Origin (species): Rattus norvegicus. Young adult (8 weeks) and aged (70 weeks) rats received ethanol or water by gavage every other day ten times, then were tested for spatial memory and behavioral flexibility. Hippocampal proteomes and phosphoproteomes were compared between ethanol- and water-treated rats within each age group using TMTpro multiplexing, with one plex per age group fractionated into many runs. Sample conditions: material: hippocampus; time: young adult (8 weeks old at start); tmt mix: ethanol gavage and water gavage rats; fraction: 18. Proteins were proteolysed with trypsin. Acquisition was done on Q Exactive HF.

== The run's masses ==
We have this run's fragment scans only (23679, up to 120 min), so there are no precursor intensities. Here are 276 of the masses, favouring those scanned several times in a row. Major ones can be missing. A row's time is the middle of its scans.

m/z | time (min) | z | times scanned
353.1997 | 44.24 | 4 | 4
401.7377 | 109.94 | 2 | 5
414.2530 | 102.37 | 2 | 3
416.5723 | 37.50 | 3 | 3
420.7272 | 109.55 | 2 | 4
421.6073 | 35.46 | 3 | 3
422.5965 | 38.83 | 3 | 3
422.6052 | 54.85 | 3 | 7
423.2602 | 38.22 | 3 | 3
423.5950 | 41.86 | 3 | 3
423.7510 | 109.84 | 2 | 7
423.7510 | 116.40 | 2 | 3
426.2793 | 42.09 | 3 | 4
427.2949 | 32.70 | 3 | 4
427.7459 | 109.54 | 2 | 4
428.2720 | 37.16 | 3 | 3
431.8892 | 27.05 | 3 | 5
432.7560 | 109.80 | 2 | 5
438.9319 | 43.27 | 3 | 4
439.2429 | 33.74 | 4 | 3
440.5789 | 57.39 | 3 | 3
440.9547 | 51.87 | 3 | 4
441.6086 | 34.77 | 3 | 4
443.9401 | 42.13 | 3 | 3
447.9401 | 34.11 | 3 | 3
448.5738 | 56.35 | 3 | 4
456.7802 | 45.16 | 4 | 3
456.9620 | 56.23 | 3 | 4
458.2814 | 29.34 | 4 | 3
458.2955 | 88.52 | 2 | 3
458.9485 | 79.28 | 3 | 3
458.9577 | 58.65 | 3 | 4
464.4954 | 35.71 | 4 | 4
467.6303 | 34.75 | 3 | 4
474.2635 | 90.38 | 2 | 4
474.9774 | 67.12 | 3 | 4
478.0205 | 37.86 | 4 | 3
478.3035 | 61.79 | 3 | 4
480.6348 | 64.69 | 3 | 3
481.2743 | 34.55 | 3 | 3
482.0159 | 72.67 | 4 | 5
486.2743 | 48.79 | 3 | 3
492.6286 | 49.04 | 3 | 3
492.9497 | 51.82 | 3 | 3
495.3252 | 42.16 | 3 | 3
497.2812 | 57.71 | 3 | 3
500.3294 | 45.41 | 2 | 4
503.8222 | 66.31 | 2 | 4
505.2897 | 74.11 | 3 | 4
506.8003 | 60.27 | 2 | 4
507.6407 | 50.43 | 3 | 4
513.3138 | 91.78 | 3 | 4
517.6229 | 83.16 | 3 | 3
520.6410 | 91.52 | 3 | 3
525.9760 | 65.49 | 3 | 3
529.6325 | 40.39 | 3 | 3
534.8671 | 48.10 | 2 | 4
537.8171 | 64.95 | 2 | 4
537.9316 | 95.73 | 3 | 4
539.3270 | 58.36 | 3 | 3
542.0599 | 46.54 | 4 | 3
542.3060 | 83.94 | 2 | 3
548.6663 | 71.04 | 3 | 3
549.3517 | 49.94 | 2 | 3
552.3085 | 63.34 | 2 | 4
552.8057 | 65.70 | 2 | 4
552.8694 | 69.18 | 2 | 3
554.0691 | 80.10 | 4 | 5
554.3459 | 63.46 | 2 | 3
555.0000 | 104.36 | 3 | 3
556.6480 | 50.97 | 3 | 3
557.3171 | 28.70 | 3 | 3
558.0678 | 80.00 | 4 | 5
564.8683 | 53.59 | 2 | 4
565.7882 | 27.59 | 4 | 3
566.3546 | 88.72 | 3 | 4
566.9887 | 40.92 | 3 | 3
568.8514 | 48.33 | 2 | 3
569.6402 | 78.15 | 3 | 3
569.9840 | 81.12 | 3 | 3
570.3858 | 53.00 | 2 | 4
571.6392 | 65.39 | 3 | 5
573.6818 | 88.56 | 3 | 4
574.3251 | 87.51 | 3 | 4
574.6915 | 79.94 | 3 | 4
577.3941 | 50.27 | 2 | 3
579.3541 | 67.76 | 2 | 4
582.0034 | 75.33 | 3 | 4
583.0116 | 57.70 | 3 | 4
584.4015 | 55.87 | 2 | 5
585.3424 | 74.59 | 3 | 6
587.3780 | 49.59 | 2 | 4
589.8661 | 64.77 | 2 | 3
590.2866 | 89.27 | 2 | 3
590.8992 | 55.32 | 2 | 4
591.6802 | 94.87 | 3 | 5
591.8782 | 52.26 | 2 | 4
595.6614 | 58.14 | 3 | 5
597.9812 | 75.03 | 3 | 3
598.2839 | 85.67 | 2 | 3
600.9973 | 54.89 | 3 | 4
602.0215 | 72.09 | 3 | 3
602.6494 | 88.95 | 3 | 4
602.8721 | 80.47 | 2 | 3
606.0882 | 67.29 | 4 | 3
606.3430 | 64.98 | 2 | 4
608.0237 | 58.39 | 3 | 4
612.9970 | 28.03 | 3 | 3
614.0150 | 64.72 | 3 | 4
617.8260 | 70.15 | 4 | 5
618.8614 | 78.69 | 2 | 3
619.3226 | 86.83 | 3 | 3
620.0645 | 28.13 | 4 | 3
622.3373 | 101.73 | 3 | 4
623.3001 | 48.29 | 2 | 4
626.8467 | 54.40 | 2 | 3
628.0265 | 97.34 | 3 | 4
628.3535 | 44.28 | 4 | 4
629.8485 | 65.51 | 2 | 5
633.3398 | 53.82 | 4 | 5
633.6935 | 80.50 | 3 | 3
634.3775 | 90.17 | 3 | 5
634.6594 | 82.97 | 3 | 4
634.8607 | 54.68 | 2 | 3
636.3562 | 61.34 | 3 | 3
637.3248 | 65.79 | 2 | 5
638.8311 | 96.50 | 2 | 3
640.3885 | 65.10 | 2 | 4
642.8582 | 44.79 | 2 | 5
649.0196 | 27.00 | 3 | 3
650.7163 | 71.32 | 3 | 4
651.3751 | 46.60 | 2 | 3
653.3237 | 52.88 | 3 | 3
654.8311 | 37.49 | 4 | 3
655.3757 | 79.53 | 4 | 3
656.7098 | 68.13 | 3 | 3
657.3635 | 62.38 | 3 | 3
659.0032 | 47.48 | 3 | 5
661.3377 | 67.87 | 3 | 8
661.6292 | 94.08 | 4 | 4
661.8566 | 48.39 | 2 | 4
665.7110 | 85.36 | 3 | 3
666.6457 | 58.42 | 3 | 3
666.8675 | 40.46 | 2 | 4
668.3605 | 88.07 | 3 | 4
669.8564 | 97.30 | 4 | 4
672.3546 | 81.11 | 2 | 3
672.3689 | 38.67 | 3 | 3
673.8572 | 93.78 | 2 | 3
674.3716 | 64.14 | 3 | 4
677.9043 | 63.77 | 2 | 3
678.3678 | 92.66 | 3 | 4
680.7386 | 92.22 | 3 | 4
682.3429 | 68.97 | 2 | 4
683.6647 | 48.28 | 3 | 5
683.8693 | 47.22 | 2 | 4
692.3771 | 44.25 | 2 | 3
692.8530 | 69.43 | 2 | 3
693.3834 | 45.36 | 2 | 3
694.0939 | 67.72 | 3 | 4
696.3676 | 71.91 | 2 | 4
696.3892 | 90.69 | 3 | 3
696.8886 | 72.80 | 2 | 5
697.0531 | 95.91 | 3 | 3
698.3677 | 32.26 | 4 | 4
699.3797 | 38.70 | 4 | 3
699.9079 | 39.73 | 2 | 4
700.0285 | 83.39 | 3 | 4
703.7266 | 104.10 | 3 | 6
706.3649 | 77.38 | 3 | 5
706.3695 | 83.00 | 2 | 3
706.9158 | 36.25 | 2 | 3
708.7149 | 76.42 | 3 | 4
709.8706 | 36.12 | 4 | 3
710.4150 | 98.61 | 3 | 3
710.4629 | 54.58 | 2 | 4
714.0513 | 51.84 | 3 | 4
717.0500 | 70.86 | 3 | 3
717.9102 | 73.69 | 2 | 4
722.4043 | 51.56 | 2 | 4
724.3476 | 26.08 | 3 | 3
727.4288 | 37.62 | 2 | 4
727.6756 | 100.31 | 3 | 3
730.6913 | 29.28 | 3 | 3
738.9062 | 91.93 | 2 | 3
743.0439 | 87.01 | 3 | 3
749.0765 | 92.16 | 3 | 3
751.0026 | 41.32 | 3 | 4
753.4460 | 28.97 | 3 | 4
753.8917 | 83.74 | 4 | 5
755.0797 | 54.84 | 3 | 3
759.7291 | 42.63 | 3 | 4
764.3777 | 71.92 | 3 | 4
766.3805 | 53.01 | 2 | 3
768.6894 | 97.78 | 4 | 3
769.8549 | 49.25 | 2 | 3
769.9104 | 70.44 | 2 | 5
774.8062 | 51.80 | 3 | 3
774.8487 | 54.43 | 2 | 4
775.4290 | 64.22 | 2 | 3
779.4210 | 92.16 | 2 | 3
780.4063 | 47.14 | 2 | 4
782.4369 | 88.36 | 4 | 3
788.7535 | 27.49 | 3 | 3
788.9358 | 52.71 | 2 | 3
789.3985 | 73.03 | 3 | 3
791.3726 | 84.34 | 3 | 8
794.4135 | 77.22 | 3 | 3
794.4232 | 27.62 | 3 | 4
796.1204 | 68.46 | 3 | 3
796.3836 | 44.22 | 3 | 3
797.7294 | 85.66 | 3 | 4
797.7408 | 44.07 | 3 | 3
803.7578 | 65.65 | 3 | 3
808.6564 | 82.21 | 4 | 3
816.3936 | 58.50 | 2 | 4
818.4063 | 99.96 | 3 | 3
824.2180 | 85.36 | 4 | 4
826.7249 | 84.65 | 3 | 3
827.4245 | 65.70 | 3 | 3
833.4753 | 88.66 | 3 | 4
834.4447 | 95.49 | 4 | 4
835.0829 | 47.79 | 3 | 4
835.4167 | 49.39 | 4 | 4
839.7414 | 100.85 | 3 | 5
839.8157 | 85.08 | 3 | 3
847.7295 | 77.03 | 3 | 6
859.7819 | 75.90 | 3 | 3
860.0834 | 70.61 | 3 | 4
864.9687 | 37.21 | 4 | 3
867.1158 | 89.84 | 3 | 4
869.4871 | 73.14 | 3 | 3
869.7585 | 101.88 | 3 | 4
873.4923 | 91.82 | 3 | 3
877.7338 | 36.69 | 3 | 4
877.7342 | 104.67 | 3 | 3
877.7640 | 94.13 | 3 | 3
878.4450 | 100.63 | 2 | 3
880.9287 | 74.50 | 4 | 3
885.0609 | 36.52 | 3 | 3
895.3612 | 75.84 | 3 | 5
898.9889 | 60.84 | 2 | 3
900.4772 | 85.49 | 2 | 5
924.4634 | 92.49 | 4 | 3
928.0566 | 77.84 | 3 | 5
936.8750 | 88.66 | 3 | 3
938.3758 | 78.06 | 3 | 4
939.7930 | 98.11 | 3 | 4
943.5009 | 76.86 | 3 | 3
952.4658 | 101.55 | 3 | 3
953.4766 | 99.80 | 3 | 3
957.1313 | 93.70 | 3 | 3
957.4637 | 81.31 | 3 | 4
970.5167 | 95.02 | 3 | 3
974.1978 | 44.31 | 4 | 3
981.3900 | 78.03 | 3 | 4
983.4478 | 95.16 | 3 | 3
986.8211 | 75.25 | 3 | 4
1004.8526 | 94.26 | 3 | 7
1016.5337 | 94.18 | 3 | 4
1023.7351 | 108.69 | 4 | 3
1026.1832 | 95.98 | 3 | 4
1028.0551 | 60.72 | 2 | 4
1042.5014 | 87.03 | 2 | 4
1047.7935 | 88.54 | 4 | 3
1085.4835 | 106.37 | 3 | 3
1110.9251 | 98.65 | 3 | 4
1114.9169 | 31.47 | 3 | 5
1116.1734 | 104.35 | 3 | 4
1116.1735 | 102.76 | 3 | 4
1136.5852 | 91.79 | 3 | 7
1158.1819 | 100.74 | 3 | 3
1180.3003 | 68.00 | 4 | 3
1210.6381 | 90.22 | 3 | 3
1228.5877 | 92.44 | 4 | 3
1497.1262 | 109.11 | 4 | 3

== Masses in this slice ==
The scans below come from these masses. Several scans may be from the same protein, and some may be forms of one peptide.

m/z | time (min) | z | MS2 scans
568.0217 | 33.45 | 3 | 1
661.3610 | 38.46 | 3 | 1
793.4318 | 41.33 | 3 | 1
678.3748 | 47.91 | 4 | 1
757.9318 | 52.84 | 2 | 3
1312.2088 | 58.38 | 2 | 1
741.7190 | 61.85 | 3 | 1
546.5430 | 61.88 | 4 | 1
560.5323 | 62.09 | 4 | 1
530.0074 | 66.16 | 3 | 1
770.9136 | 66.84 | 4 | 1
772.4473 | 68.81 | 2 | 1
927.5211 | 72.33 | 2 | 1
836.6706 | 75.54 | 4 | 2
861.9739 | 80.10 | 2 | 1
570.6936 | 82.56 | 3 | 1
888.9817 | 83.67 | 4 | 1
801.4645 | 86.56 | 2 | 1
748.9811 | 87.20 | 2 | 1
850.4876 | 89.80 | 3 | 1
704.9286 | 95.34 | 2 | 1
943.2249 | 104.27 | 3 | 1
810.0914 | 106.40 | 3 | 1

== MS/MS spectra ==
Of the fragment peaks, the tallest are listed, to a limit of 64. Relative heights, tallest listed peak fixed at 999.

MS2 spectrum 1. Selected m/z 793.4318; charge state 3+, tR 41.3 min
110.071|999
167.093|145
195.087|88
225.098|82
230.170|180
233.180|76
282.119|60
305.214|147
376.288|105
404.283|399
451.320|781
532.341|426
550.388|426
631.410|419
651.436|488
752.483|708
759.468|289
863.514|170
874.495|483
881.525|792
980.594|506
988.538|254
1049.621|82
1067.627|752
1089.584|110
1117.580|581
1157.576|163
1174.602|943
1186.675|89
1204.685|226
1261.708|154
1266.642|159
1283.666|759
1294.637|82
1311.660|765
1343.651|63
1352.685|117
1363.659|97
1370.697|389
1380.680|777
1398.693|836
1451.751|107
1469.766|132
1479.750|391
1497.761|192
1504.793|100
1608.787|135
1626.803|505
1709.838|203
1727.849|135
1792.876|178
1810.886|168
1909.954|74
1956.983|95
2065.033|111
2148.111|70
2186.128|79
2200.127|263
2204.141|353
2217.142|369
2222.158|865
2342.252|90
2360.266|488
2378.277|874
Top candidate: (tmtpro)-VQVQDNEGHSVETTVK(tmtpro) [0.99]
Protein: Filamin A (Flna, A0A8I5ZV49)
Interpreted peaks: 110.071 is imm H, 167.093 is internal-GH-CO, 195.087 is internal-GH, 225.098 is internal-HS, 282.119 is internal-GHS, 305.214 is tag ion, 376.288 is a1, 404.283 is b1, 451.320 is y1, 532.341 is b2, 550.388 is y2, 631.410 is b3, 651.436 is y3, 752.483 is y4, 759.468 is b4, 863.514 is y5-H2O, 874.495 is b5, 881.525 is y5, 980.594 is y6, 988.538 is b6, 1049.621 is y7-H2O, 1067.627 is y7, 1089.584 is a7, 1117.580 is b7, 1157.576 is b8-NH3, 1174.602 is b8, 1186.675 is y8-H2O, 1204.685 is y8, 1261.708 is y9, 1283.666 is a9, 1294.637 is b9-NH3, 1311.660 is b9, 1370.697 is a10, 1380.680 is b10-H2O, 1398.693 is b10, 1469.766 is a11, 1479.750 is b11-H2O, 1497.761 is b11, 1504.793 is y11, 1608.787 is b12-H2O, 1626.803 is b12, 1709.838 is b13-H2O, 1727.849 is b13, 1810.886 is b14-H2O, 1909.954 is b15-H2O, 1956.983 is y15-H2O, 2378.277 is precursor

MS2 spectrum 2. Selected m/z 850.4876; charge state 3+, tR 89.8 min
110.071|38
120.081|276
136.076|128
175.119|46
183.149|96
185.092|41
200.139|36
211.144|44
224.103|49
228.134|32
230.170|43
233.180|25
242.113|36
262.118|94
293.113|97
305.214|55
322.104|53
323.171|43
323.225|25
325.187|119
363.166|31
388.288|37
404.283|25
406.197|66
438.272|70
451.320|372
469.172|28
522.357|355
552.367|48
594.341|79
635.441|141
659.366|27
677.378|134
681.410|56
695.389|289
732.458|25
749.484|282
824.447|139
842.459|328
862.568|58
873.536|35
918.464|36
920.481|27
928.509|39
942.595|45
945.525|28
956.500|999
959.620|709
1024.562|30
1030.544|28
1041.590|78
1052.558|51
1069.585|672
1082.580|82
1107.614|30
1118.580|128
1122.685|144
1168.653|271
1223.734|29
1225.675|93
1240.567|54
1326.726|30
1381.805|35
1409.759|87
Top candidate: (tmtpro)-TSTTFNIVGTTYPINLAK(tmtpro) [0.99]
Protein: Gamma-aminobutyric acid receptor subunit alpha-3 (Gabra3, P20236)
Interpreted peaks: 120.081 is imm F, 136.076 is imm Y, 183.149 is internal-PI-CO, 200.139 is internal-NI-CO, 211.144 is internal-PI, 228.134 is internal-NI, 262.118 is internal-FN, 305.214 is tag ion, 325.187 is internal-PIN, 363.166 is internal-TFN, 438.272 is internal-PINL, 451.320 is y1, 522.357 is y2, 594.341 is b3, 635.441 is y3, 677.378 is b4-H2O, 695.389 is b4, 732.458 is y4-NH3, 749.484 is y4, 824.447 is b5-H2O, 842.459 is b5, 862.568 is y5, 928.509 is a6, 942.595 is y6-NH3, 956.500 is b6, 959.620 is y6, 1041.590 is a7, 1052.558 is b7-NH3, 1069.585 is b7, 1122.685 is y7, 1168.653 is b8, 1223.734 is y8, 1225.675 is b9, 1326.726 is b10, 1381.805 is y10, 1409.759 is b11-H2O

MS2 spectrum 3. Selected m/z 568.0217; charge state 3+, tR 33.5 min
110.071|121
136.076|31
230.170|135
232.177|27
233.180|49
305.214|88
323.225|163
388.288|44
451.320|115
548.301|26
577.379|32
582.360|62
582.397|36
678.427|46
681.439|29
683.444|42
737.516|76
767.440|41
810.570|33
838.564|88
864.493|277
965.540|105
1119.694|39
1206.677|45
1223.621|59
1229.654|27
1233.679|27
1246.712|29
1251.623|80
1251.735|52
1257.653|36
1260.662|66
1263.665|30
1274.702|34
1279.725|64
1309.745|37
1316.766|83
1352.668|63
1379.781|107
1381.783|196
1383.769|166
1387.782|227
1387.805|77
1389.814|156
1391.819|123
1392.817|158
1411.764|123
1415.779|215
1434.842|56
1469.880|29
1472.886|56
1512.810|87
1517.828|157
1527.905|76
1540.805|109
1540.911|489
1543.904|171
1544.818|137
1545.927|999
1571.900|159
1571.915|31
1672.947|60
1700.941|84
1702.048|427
Top candidate: (tmtpro)-K(tmtpro)TPGQMK(tmtpro) [0.90]
Protein: Serine and arginine rich splicing factor 12 (Srsf12, A0A8I6A854)
Interpreted peaks: 305.214 is tag ion, 451.320 is y1, 582.360 is y2, 737.516 is b1, 767.440 is y4, 810.570 is a2, 838.564 is b2, 864.493 is y5, 965.540 is y6, 1251.735 is b6, 1702.048 is precursor

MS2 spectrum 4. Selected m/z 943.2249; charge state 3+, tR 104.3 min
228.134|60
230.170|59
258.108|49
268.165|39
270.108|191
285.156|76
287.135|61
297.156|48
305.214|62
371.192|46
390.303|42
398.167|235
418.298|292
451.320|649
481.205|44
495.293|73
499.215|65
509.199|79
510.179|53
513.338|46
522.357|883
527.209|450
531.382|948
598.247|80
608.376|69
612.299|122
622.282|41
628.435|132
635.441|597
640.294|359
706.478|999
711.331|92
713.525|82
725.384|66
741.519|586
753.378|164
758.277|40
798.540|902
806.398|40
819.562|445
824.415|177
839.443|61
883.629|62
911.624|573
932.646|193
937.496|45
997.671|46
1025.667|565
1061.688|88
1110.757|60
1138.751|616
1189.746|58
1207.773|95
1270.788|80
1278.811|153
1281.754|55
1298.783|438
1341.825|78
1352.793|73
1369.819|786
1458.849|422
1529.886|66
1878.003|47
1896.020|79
Top candidate: (tmtpro)-LLPIGLNIC(cam)APGDQELIALAK(tmtpro) [0.99]
Protein: Ryanodine receptor 2 (Ryr2, B0LPN4)
Interpreted peaks: 228.134 is internal-LN, 258.108 is internal-QE, 268.165 is internal-PIG, 270.108 is internal-PGD, 285.156 is internal-GLN, 305.214 is tag ion, 371.192 is internal-QEL, 390.303 is a1, 398.167 is internal-PGDQ, 418.298 is b1, 451.320 is y1, 495.293 is internal-PIGLN, 522.357 is y2, 527.209 is internal-PGDQE, 531.382 is b2, 608.376 is internal-PIGLNI, 628.435 is b3, 635.441 is y3, 640.294 is internal-PGDQEL, 706.478 is y4, 713.525 is a4, 741.519 is b4, 798.540 is b5, 819.562 is y5, 883.629 is a6, 911.624 is b6, 932.646 is y6, 997.671 is a7, 1025.667 is b7, 1061.688 is y7, 1110.757 is a8, 1138.751 is b8, 1189.746 is y8, 1270.788 is a9, 1281.754 is b9-NH3, 1298.783 is b9, 1341.825 is a10, 1352.793 is b10-NH3, 1369.819 is b10, 1458.849 is y11, 1529.886 is y12, 1878.003 is b15-H2O, 1896.020 is b15

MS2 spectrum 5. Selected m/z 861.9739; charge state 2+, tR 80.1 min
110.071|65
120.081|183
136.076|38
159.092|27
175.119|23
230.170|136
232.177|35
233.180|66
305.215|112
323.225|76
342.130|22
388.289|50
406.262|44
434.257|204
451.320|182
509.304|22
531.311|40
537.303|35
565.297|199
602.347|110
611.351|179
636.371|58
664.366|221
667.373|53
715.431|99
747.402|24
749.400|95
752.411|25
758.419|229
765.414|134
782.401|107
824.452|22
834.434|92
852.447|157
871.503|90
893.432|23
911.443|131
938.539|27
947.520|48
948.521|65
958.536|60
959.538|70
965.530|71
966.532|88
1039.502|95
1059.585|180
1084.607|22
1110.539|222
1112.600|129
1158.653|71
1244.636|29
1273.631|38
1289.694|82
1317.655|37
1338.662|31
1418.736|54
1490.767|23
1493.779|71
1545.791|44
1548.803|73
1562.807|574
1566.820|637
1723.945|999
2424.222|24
Top candidate: (tmtpro)-EMVTSLFC(cam)K(tmtpro) [0.99]
Protein: Ryanodine receptor 2 (Ryr2, B0LPN4)
Interpreted peaks: 120.081 is imm F, 305.215 is tag ion, 406.262 is a1, 434.257 is b1, 451.320 is y1, 537.303 is a2, 565.297 is b2, 611.351 is y2, 636.371 is a3, 664.366 is b3, 747.402 is b4-H2O, 758.419 is y3, 765.414 is b4, 824.452 is a5, 834.434 is b5-H2O, 852.447 is b5, 871.503 is y4, 947.520 is b6-H2O, 958.536 is y5, 959.538 is y5 13C, 965.530 is b6, 1059.585 is y6, 1084.607 is a7, 1112.600 is b7, 1158.653 is y7, 1289.694 is y8

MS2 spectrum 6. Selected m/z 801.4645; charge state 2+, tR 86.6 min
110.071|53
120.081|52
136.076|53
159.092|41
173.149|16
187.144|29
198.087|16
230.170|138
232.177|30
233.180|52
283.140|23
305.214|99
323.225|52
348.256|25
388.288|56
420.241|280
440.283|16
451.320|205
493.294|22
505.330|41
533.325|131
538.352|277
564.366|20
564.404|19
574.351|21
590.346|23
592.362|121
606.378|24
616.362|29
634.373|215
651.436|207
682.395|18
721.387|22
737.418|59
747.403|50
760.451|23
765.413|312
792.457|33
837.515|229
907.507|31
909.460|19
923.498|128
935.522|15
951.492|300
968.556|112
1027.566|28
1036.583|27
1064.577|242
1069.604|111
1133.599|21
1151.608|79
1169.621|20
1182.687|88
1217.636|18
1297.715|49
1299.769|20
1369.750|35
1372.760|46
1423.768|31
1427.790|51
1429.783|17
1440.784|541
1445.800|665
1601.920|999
Top candidate: (tmtpro)-DITMWLSK(tmtpro) [0.99]
Protein: Ryanodine receptor 2 (Ryr2, B0LPN4)
Interpreted peaks: 159.092 is imm W, 305.214 is tag ion, 420.241 is b1, 451.320 is y1, 505.330 is a2, 533.325 is b2, 538.352 is y2, 606.378 is a3, 616.362 is b3-H2O, 634.373 is b3, 651.436 is y3, 737.418 is a4, 747.403 is b4-H2O, 765.413 is b4, 792.457 is precursor-H2O²⁺, 837.515 is y4, 923.498 is a5, 951.492 is b5, 968.556 is y5, 1036.583 is a6, 1064.577 is b6, 1069.604 is y6, 1133.599 is b7-H2O, 1151.608 is b7, 1182.687 is y7, 1601.920 is precursor

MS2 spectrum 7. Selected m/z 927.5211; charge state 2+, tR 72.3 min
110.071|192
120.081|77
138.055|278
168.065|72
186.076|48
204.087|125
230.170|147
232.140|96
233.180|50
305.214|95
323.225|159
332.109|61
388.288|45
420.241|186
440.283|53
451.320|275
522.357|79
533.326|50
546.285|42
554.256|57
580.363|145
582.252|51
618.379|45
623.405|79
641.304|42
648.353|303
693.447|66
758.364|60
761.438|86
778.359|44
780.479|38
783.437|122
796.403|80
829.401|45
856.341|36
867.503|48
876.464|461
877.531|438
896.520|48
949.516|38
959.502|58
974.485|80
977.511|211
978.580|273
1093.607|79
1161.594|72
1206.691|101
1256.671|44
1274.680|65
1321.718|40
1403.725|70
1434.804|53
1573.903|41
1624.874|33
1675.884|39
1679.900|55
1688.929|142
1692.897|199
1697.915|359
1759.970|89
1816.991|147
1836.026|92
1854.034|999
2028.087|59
Top candidate: (tmtpro)-DLDLDTPSIEK(tmtpro) [0.99]
Protein: Ryanodine receptor 2 (Ryr2, B0LPN4)
Interpreted peaks: 305.214 is tag ion, 420.241 is b1, 451.320 is y1, 533.326 is b2, 580.363 is y2, 648.353 is b3, 693.447 is y3, 761.438 is b4, 780.479 is y4, 876.464 is b5, 877.531 is y5, 949.516 is a6, 959.502 is b6-H2O, 977.511 is b6, 978.580 is y6, 1093.607 is y7, 1161.594 is b8, 1206.691 is y8, 1256.671 is b9-H2O, 1274.680 is b9, 1321.718 is y9, 1403.725 is b10, 1434.804 is y10, 1854.034 is precursor

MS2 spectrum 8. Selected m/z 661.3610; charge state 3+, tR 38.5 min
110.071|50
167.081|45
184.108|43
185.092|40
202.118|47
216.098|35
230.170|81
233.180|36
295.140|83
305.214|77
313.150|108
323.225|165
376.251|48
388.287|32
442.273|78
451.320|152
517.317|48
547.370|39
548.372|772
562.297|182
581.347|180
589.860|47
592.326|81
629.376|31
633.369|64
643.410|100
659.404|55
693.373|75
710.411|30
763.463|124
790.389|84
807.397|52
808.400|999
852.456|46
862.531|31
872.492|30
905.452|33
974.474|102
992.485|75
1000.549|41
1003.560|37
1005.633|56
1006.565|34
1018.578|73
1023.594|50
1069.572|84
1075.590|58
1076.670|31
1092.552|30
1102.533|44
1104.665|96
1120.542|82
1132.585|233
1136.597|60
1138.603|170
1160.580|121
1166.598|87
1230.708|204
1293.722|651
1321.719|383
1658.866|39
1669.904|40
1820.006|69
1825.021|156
Top candidate: (tmtpro)-ATDTDPSQVSQPK(tmtpro) [0.99]
Protein: EMILIN-2 (Emilin2, F1LXD8)
Interpreted peaks: 295.140 is internal-PSQ-H2O, 305.214 is tag ion, 313.150 is internal-PSQ, 376.251 is b1, 451.320 is y1, 548.372 is y2, 592.326 is b3, 659.404 is y3-NH3, 693.373 is b4, 763.463 is y4, 790.389 is b5-H2O, 808.400 is b5, 862.531 is y5, 905.452 is b6, 974.474 is b7-H2O, 992.485 is b7, 1092.552 is a8, 1102.533 is b8-H2O, 1120.542 is b8

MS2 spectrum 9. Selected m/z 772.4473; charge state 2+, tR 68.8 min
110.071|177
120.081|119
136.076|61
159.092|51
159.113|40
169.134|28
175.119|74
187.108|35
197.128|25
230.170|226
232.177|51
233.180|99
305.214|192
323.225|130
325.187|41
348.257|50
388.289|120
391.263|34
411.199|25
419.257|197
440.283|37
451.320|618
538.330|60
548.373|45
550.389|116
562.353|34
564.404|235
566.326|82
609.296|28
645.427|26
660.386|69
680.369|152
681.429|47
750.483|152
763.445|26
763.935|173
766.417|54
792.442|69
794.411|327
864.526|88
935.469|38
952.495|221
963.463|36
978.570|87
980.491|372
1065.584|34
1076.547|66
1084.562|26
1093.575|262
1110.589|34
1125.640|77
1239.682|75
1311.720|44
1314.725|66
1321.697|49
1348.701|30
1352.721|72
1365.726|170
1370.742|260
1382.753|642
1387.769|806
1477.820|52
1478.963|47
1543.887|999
Top candidate: (tmtpro)-NFNNWIK(tmtpro) [0.99]
Protein: mRNA cap guanine-N(7) methyltransferase (Rnmt, Q5U2U7)
Interpreted peaks: 120.081 is imm F, 159.092 is imm W, 305.214 is tag ion, 391.263 is a1, 419.257 is b1, 451.320 is y1, 538.330 is a2, 564.404 is y2, 566.326 is b2, 680.369 is b3, 750.483 is y3, 763.445 is precursor-H2O²⁺, 763.935 is precursor-NH3²⁺, 766.417 is a4, 794.411 is b4, 864.526 is y4, 952.495 is a5, 963.463 is b5-NH3, 978.570 is y5, 980.491 is b5, 1065.584 is a6, 1076.547 is b6-NH3, 1093.575 is b6, 1125.640 is y6, 1543.887 is precursor

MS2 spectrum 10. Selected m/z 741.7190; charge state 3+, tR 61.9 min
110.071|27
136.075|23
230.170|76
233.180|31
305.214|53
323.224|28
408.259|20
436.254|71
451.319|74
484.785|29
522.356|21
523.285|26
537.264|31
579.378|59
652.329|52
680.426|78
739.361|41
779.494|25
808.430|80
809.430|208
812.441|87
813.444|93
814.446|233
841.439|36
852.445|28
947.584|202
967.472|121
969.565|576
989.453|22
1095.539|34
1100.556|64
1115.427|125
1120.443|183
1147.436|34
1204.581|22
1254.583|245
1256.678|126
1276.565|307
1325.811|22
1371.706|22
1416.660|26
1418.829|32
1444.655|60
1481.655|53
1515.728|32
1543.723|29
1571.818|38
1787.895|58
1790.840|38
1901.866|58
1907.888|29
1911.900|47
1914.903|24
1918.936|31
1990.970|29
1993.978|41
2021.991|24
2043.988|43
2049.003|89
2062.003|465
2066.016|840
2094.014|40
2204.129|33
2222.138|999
Top candidate: (tmtpro)-MSESLDTADPAVTGAK(tmtpro) with a sodium ion in place of a proton (+21.982 Da) (unlocalised) [0.90]
Protein: Ras-related protein Rab-3A (Rab3a, P63012)
Interpreted peaks: 305.214 is tag ion, 408.259 is a1, 436.254 is b1, 451.319 is y1, 522.356 is y2, 523.285 is b2, 579.378 is y3, 652.329 is b3, 680.426 is y4, 739.361 is b4, 779.494 is y5, 852.445 is b5, 947.584 is y7, 967.472 is b6, 1256.678 is y10, 1276.565 is b9, 1371.706 is y11, 1416.660 is a11, 1444.655 is b11, 1515.728 is a12, 1543.723 is b12, 1571.818 is y13, 1787.895 is y15

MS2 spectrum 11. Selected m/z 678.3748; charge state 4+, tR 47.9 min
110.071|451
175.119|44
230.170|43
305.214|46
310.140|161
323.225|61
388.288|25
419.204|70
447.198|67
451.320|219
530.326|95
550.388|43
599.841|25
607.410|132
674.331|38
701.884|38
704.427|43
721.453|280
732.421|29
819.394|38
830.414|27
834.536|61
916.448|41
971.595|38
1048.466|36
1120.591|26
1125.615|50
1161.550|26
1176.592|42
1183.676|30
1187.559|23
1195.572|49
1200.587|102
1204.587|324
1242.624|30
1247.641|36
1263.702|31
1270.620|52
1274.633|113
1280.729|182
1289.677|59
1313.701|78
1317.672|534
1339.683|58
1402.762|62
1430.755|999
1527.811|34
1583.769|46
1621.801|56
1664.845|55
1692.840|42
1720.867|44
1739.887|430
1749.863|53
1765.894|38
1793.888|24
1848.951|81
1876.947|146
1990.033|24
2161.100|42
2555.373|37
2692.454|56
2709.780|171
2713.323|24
Top candidate: (tmtpro)-AANRDENEIIPPDHLNGVK(tmtpro) [0.99]
Protein: 45 kDa calcium-binding protein (Sdf4, Q91ZS3)
Interpreted peaks: 110.071 is imm H, 305.214 is tag ion, 310.140 is internal-PPD, 447.198 is internal-PPDH, 451.320 is y1, 550.388 is y2, 607.410 is y3, 704.427 is y4-NH3, 721.453 is y4, 834.536 is y5, 971.595 is y6, 1176.592 is a8, 1183.676 is y8, 1187.559 is b8-NH3, 1204.587 is b8, 1263.702 is y9-NH3, 1280.729 is y9, 1289.677 is a9, 1317.672 is b9, 1402.762 is a10, 1430.755 is b10, 1527.811 is b11, 1739.887 is b13, 1848.951 is a14, 1876.947 is b14, 1990.033 is b15, 2161.100 is b17

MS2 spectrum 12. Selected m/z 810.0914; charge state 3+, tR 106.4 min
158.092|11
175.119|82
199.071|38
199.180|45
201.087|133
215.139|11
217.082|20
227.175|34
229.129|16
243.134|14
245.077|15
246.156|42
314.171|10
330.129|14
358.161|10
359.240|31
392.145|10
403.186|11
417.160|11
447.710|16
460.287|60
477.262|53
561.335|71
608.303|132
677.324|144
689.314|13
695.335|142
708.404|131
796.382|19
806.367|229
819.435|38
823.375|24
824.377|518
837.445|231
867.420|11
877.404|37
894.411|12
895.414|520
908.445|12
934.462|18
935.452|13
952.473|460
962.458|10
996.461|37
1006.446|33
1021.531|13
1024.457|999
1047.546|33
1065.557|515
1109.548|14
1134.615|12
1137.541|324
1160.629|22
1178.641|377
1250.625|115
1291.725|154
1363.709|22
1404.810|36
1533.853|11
Top candidate: (tmtpro)-GDMSEAELLILDEFTTLAR [0.99]
Protein: Ryanodine receptor 2 (Ryr2, B0LPN4)
Interpreted peaks: 158.092 is y1-NH3, 175.119 is y1, 199.071 is internal-SE-H2O, 199.180 is internal-LL-CO, 201.087 is internal-EA, 215.139 is internal-TL, 217.082 is internal-SE, 227.175 is internal-LL, 229.129 is y2-NH3, 243.134 is internal-EL, 245.077 is internal-DE, 246.156 is y2, 314.171 is internal-AEL, 330.129 is internal-EAE, 358.161 is internal-LDE, 359.240 is y3, 392.145 is internal-DEF, 417.160 is internal-SEAE, 460.287 is y4, 477.262 is b2, 561.335 is y5, 608.303 is b3, 677.324 is b4-H2O, 695.335 is b4, 708.404 is y6, 796.382 is a5, 806.367 is b5-H2O, 819.435 is y7-H2O, 824.377 is b5, 837.445 is y7, 867.420 is a6, 877.404 is b6-H2O, 895.414 is b6, 934.462 is y8-H2O, 935.452 is y8-NH3, 952.473 is y8, 996.461 is a7, 1006.446 is b7-H2O, 1024.457 is b7, 1047.546 is y9-H2O, 1065.557 is y9, 1109.548 is a8, 1137.541 is b8, 1160.629 is y10-H2O, 1178.641 is y10, 1250.625 is b9, 1291.725 is y11, 1363.709 is b10, 1404.810 is y12, 1533.853 is y13

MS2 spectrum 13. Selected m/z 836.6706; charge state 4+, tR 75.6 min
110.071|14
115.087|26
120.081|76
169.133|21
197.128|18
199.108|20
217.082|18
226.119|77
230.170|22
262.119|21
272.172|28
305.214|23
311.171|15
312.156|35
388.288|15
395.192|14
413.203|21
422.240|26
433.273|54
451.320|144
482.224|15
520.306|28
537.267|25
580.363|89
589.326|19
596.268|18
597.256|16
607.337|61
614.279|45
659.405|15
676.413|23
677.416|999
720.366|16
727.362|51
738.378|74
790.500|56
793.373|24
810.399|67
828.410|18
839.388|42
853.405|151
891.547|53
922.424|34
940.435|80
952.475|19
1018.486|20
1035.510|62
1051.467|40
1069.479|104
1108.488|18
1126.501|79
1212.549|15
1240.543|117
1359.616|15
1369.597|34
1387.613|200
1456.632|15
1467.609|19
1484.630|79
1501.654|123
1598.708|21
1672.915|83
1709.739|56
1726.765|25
Top candidate: (tmtpro)-QSSMDSEGNFNPQPVDTSNITIPEK(tmtpro) [0.99]
Protein: Ryanodine receptor 2 (Ryr2, B0LPN4)
Interpreted peaks: 120.081 is imm F, 169.133 is internal-PV-CO, 197.128 is internal-PV, 217.082 is internal-SE, 226.119 is internal-PQ, 262.119 is internal-NF, 305.214 is tag ion, 312.156 is internal-PVD, 413.203 is internal-PVDT, 422.240 is internal-PQPV, 433.273 is b1, 451.320 is y1, 520.306 is b2, 537.267 is internal-PQPVD, 580.363 is y2, 589.326 is b3-H2O, 607.337 is b3, 614.279 is internal-PVDTSN, 659.405 is y3-H2O, 677.416 is y3, 720.366 is b4-H2O, 738.378 is b4, 790.500 is y4, 853.405 is b5, 891.547 is y5, 922.424 is b6-H2O, 940.435 is b6, 1051.467 is b7-H2O, 1069.479 is b7, 1108.488 is b8-H2O, 1126.501 is b8, 1212.549 is a9, 1240.543 is b9, 1359.616 is a10, 1369.597 is b10-H2O, 1387.613 is b10, 1484.630 is b11-NH3, 1501.654 is b11, 1598.708 is b12, 1709.739 is b13-NH3, 1726.765 is b13

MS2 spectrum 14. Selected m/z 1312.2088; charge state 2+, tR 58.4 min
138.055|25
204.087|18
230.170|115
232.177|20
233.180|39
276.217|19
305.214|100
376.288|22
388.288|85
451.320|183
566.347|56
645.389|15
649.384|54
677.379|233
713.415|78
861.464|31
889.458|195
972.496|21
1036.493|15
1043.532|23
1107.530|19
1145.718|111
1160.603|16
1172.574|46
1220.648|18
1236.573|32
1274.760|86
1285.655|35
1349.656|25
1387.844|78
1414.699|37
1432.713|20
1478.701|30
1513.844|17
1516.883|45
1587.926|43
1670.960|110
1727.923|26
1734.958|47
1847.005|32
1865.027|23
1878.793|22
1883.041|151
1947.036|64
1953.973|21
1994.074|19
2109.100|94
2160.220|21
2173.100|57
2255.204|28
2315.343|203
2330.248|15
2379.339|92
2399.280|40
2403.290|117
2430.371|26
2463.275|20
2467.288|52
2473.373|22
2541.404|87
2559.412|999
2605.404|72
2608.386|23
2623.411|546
Top candidate: (ac)-SDK(tmtpro)PDM(ox)AEIEK(tmtpro)FDK(tmtpro) [0.99]
Protein: Thymosin beta-4 (Tmsb4x, P62329)
Interpreted peaks: 305.214 is tag ion, 451.320 is y1, 566.347 is y2, 645.389 is internal-DK(tmtpro)P, 649.384 is a3, 677.379 is b3, 713.415 is y3, 861.464 is a5, 889.458 is b5, 972.496 is b6-CH4SO, 1036.493 is b6, 1043.532 is b7-CH4SO, 1107.530 is b7, 1145.718 is y4, 1172.574 is b8-CH4SO, 1236.573 is b8, 1274.760 is y5, 1285.655 is b9-CH4SO, 1349.656 is b9, 1387.844 is y6, 1414.699 is b10-CH4SO, 1478.701 is b10, 1516.883 is y7, 1587.926 is y8, 1670.960 is y9-CH4SO, 1734.958 is y9, 1847.005 is b11-CH4SO, 1883.041 is y11-CH4SO, 1947.036 is y11, 1994.074 is b12-CH4SO, 2109.100 is b13-CH4SO, 2173.100 is b13, 2315.343 is y12-CH4SO, 2379.339 is y12, 2430.371 is y13-CH4SO, 2623.411 is precursor

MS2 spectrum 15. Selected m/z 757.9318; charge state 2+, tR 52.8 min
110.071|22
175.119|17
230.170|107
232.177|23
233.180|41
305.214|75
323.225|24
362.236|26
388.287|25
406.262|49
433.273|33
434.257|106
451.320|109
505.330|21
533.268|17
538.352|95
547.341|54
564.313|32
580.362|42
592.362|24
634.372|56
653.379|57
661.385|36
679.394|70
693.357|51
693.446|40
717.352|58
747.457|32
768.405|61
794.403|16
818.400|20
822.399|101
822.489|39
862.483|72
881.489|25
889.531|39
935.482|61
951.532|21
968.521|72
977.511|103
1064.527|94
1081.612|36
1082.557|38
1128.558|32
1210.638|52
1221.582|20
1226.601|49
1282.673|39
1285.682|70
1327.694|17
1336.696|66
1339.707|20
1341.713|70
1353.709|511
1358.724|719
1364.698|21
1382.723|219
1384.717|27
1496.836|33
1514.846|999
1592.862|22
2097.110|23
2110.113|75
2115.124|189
Top candidate: (tmtpro)-EISIDDSK(tmtpro) [0.99]
Protein: Ryanodine receptor 2 (Ryr2, B0LPN4)
Interpreted peaks: 305.214 is tag ion, 406.262 is a1, 434.257 is b1, 451.320 is y1, 538.352 is y2, 547.341 is b2, 634.372 is b3, 653.379 is y3, 747.457 is b4, 768.405 is y4, 862.483 is b5, 881.489 is y5, 968.521 is y6, 977.511 is b6, 1081.612 is y7, 1514.846 is precursor

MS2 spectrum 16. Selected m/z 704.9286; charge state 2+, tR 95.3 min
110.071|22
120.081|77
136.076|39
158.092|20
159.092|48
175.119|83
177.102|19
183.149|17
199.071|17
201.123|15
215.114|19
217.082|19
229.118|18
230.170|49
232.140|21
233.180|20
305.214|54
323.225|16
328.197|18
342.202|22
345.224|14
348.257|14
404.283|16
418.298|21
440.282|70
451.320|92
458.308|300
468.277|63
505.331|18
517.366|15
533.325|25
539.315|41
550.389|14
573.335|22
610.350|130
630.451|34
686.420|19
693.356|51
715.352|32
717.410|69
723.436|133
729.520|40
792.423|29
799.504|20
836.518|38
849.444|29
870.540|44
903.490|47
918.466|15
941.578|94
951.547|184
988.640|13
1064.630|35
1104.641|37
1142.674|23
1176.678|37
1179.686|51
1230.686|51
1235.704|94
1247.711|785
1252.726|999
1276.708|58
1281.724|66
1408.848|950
Top candidate: (tmtpro)-YAALIDLLGR [0.99]
Protein: Ryanodine receptor 2 (Ryr2, B0LPN4) (or a close relative)
Interpreted peaks: 136.076 is imm Y, 158.092 is y1-NH3, 175.119 is y1, 215.114 is y2-NH3, 232.140 is y2, 305.214 is tag ion, 328.197 is y3-NH3, 342.202 is internal-LID, 345.224 is y3, 440.282 is a1, 458.308 is y4, 468.277 is b1, 539.315 is b2, 573.335 is y5, 610.350 is b3, 686.420 is y6, 723.436 is b4, 799.504 is y7, 836.518 is b5, 870.540 is y8, 941.578 is y9, 951.547 is b6, 1064.630 is b7, 1408.848 is precursor

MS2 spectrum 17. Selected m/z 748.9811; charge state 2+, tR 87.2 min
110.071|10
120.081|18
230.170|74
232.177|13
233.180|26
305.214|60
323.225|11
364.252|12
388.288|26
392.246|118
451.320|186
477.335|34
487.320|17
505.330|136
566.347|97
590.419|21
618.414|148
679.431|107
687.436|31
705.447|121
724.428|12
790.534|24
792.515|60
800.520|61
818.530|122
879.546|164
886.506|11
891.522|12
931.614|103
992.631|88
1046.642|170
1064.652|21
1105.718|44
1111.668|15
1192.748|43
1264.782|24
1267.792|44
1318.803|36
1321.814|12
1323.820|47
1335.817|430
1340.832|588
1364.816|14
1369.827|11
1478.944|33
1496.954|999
Top candidate: (tmtpro)-SIISLLDK(tmtpro) [0.99]
Protein: Ryanodine receptor 2 (Ryr2, B0LPN4) (or a close relative)
Interpreted peaks: 305.214 is tag ion, 364.252 is a1, 392.246 is b1, 451.320 is y1, 477.335 is a2, 487.320 is b2-H2O, 505.330 is b2, 566.347 is y2, 590.419 is a3, 618.414 is b3, 679.431 is y3, 687.436 is b4-H2O, 705.447 is b4, 790.534 is a5, 792.515 is y4, 800.520 is b5-H2O, 818.530 is b5, 879.546 is y5, 931.614 is b6, 992.631 is y6, 1046.642 is b7, 1105.718 is y7, 1496.954 is precursor

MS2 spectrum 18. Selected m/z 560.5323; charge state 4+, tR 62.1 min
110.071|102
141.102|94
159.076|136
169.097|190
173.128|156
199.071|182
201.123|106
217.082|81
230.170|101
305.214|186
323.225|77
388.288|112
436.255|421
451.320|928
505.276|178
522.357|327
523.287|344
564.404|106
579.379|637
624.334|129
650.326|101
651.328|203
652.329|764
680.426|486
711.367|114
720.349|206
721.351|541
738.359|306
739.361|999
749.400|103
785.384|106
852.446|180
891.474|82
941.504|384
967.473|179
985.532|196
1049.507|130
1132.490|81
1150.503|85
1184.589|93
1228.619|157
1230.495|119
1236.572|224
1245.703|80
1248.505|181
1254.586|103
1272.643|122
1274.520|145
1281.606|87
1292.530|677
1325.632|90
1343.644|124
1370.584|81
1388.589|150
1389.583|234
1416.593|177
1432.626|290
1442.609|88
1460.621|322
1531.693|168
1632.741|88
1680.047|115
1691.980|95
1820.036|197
Relative to scan 10, this peptide measures about 15.96 Da heavier. Shared peaks include that scan's b3, b4, b5, b6, y1, y2, y3 and y4. Shifted by that mass: scan 10's b9 to 1292.530, b11 to 1460.621, y10 to 1272.643.
Top candidate: (tmtpro)-MSESLDTADPAVTGAK(tmtpro) and a calcium ion in place of two protons (+37.947 Da), position not fixed by the fragments [0.90]
Protein: Ras-related protein Rab-3A (Rab3a, P63012)
Interpreted peaks: 141.102 is internal-PA-CO, 159.076 is internal-TG, 169.097 is internal-PA, 173.128 is internal-SL-CO, 199.071 is internal-SE-H2O, 201.123 is internal-SL, 217.082 is internal-SE, 305.214 is tag ion, 436.255 is b1, 451.320 is y1, 505.276 is b2-H2O, 522.357 is y2, 523.287 is b2, 579.379 is y3, 624.334 is a3, 652.329 is b3, 680.426 is y4, 711.367 is a4, 721.351 is b4-H2O, 739.361 is b4, 785.384 is y13-H2O²⁺, 852.446 is b5, 967.473 is b6, 1272.643 is y10, 1274.520 is b9-H2O, 1292.530 is b9, 1389.583 is b10, 1432.626 is a11, 1442.609 is b11-H2O, 1460.621 is b11

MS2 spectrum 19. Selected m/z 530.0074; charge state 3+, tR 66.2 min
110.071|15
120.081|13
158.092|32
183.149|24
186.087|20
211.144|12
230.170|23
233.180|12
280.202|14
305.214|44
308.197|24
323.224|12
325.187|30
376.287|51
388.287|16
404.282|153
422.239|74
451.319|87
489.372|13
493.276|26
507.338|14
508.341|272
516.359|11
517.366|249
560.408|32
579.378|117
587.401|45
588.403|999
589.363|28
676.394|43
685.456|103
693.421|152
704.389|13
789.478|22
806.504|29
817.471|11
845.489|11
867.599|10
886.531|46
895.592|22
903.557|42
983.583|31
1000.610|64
Top candidate: (tmtpro)-VIAPPLNAGK(tmtpro) [0.99]
Protein: VPS8 subunit of CORVET complex (Vps8, A0A8I5XWN5)
Interpreted peaks: 158.092 is internal-NA-CO, 183.149 is internal-PL-CO, 186.087 is internal-NA, 211.144 is internal-PL, 305.214 is tag ion, 308.197 is internal-PPL, 325.187 is internal-PLN, 376.287 is a1, 404.282 is b1, 422.239 is internal-PPLN, 451.319 is y1, 489.372 is a2, 493.276 is internal-PPLNA, 508.341 is y2, 517.366 is b2, 560.408 is a3, 579.378 is y3, 588.403 is b3, 676.394 is y4-NH3, 685.456 is b4, 693.421 is y4, 789.478 is y5-NH3, 806.504 is y5, 867.599 is a6, 886.531 is y6-NH3, 895.592 is b6, 903.557 is y6, 983.583 is y7-NH3, 1000.610 is y7

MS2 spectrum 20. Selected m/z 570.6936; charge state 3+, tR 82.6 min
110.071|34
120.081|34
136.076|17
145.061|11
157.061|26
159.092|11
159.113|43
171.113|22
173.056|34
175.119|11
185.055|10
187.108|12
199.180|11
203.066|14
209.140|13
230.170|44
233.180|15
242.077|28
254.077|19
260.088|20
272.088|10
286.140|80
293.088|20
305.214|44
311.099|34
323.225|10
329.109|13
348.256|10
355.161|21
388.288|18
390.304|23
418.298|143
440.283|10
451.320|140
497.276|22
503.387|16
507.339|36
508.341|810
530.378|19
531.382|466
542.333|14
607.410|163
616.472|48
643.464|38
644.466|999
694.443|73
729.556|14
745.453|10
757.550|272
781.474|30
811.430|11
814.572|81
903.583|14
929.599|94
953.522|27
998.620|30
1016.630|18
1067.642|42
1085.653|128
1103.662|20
Top candidate: (tmtpro)-ILIIGN(deam)SSVGK(tmtpro) [0.65]; else (tmtpro)-LLIIGN(deam)SSVGK(tmtpro) [0.30]
I/L variants: identical fragment masses.
Protein: Ras-related protein Rab-3A (Rab3a, P63012) (or a close relative)
Interpreted peaks, assuming the first: 145.061 is internal-GN(deam)-CO, 159.113 is internal-SV-CO, 171.113 is internal-IG, 173.056 is internal-GN(deam), 185.055 is internal-N(deam)S-H2O, 187.108 is internal-SV, 203.066 is internal-N(deam)S, 242.077 is internal-GN(deam)S-H2O, 260.088 is internal-GN(deam)S, 286.140 is internal-IGN(deam), 305.214 is tag ion, 390.304 is a1, 418.298 is b1, 451.320 is y1, 503.387 is a2, 508.341 is y2, 531.382 is b2, 607.410 is y3, 616.472 is a3, 644.466 is b3, 694.443 is y4, 729.556 is a4, 757.550 is b4, 781.474 is y5, 814.572 is b5, 929.599 is b6, 953.522 is y7, 998.620 is b7-H2O, 1016.630 is b7, 1085.653 is b8-H2O, 1103.662 is b8

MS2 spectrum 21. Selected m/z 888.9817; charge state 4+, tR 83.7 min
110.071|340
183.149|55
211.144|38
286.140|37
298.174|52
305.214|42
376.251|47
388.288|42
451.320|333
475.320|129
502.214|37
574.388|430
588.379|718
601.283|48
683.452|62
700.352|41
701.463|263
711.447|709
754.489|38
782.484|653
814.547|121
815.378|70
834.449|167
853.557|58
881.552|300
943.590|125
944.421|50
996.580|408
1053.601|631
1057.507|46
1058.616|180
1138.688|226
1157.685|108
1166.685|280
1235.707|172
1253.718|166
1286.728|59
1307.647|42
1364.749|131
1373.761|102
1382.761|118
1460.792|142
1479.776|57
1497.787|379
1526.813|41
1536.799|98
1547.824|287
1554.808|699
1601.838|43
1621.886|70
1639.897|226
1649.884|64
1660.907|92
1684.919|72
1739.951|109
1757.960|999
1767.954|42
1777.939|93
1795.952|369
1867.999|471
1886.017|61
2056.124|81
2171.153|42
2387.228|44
Top candidate: no confident match

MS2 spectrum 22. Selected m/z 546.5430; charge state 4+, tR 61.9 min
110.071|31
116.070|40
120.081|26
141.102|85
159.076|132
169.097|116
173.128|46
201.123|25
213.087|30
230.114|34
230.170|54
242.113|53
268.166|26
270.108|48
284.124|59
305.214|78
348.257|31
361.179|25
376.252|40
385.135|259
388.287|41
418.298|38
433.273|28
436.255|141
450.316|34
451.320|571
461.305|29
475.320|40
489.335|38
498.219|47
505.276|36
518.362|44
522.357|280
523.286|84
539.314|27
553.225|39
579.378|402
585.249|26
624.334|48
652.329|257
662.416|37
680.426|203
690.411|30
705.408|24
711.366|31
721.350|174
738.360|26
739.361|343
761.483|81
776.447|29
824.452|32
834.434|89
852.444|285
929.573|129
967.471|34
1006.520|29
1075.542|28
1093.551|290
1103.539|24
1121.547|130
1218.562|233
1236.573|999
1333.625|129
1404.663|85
Top candidate: not identified

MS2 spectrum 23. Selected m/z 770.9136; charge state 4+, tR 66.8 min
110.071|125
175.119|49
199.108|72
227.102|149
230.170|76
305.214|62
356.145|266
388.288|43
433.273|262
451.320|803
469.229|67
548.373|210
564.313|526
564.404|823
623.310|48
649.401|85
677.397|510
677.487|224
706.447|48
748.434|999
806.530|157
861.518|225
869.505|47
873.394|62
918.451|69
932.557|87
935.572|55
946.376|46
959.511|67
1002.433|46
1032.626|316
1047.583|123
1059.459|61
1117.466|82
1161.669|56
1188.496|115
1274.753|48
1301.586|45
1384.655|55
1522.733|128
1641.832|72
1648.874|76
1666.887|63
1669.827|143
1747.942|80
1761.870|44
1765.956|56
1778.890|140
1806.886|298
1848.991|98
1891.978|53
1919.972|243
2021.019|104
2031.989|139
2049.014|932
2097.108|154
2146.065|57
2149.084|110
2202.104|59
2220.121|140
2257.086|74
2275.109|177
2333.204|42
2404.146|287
Top candidate: (tmtpro)-QMIAIADENQNHHLEPEEILK(tmtpro) [0.99]
Protein: 45 kDa calcium-binding protein (Sdf4, Q91ZS3)
Interpreted peaks: 110.071 is imm H, 199.108 is internal-EP-CO, 227.102 is internal-EP, 305.214 is tag ion, 356.145 is internal-EPE, 433.273 is b1, 451.320 is y1, 469.229 is internal-LEPE, 564.313 is b2, 564.404 is y2, 649.401 is a3, 677.397 is b3, 677.487 is y3, 748.434 is b4, 806.530 is y4, 861.518 is b5, 932.557 is b6, 935.572 is y5, 1032.626 is y6, 1047.583 is b7, 1161.669 is y7, 1274.753 is y8, 1641.832 is a12, 1669.827 is b12, 1778.890 is a13, 1806.886 is b13, 1891.978 is a14, 1919.972 is b14, 2021.019 is a15, 2031.989 is b15-NH3, 2049.014 is b15, 2146.065 is b16, 2149.084 is y15, 2202.104 is y16-H2O, 2220.121 is y16, 2257.086 is b17-H2O, 2275.109 is b17, 2333.204 is y17, 2404.146 is b18

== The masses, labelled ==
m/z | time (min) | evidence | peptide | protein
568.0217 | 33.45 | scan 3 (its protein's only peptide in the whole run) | (tmtpro)-K(tmtpro)TPGQMK(tmtpro) | Srsf12 (rests on one peptide)
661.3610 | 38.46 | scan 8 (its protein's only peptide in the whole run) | (tmtpro)-ATDTDPSQVSQPK(tmtpro) | Emilin2 (rests on one peptide)
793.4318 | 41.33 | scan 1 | (tmtpro)-VQVQDNEGHSVETTVK(tmtpro) | Flna
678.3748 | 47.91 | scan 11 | (tmtpro)-AANRDENEIIPPDHLNGVK(tmtpro) | Sdf4
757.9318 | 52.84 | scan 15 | (tmtpro)-EISIDDSK(tmtpro) | Ryr2
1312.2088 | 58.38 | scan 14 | (ac)-SDK(tmtpro)PDM(ox)AEIEK(tmtpro)FDK(tmtpro) | Tmsb4x
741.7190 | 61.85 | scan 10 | (tmtpro)-MSESLDTADPAVTGAK(tmtpro) + a sodium ion in place of a proton (+21.982 Da) (site open) | Rab3a
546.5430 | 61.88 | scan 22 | unlabelled | -
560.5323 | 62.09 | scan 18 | (tmtpro)-MSESLDTADPAVTGAK(tmtpro) plus a calcium ion in place of two protons (+37.947 Da), site not determined | Rab3a
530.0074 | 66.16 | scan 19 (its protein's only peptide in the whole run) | (tmtpro)-VIAPPLNAGK(tmtpro) | Vps8 (rests on one peptide)
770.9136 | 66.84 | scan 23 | (tmtpro)-QMIAIADENQNHHLEPEEILK(tmtpro) | Sdf4
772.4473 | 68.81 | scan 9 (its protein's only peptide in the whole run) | (tmtpro)-NFNNWIK(tmtpro) | Rnmt (rests on one peptide)
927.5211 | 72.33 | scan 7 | (tmtpro)-DLDLDTPSIEK(tmtpro) | Ryr2
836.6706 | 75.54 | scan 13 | (tmtpro)-QSSMDSEGNFNPQPVDTSNITIPEK(tmtpro) | Ryr2
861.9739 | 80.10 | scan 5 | (tmtpro)-EMVTSLFC(cam)K(tmtpro) | Ryr2
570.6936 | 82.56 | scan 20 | (tmtpro)-ILIIGN(deam)SSVGK(tmtpro) (I or L uncertain) | Rab3a (or a close relative)
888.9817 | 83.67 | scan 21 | unlabelled | -
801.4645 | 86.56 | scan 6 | (tmtpro)-DITMWLSK(tmtpro) | Ryr2
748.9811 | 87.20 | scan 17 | (tmtpro)-SIISLLDK(tmtpro) | Ryr2 (or a close relative)
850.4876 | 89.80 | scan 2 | (tmtpro)-TSTTFNIVGTTYPINLAK(tmtpro) | Gabra3
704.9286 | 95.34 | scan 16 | (tmtpro)-YAALIDLLGR | Ryr2 (or a close relative)
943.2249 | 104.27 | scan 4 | (tmtpro)-LLPIGLNIC(cam)APGDQELIALAK(tmtpro) | Ryr2
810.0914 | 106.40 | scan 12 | (tmtpro)-GDMSEAELLILDEFTTLAR | Ryr2

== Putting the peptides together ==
- Scans 4, 5, 6, 7, 12, 13, 15, 16 and 17: 9 peptides of Ryanodine receptor 2 (Ryr2, B0LPN4). These scans cover residues 589-596, 1239-1246, 1861-1868, 2384-2393, 2684-2708, 2901-2911, 2994-3002, 3338-3356 and 3465-3485 of its 4955 residues. 2 of the peptides could also come from a close relative.
- Scans 10, 18 and 20: 2 peptides of Ras-related protein Rab-3A (Rab3a, P63012). These scans cover residues 25-35 and 187-202 of its 220 residues. 1 of the peptides could also come from a close relative.
- Scans 11 and 23: 2 peptides of 45 kDa calcium-binding protein (Sdf4, Q91ZS3). These scans cover residues 47-65 and 320-340 of its 361 residues.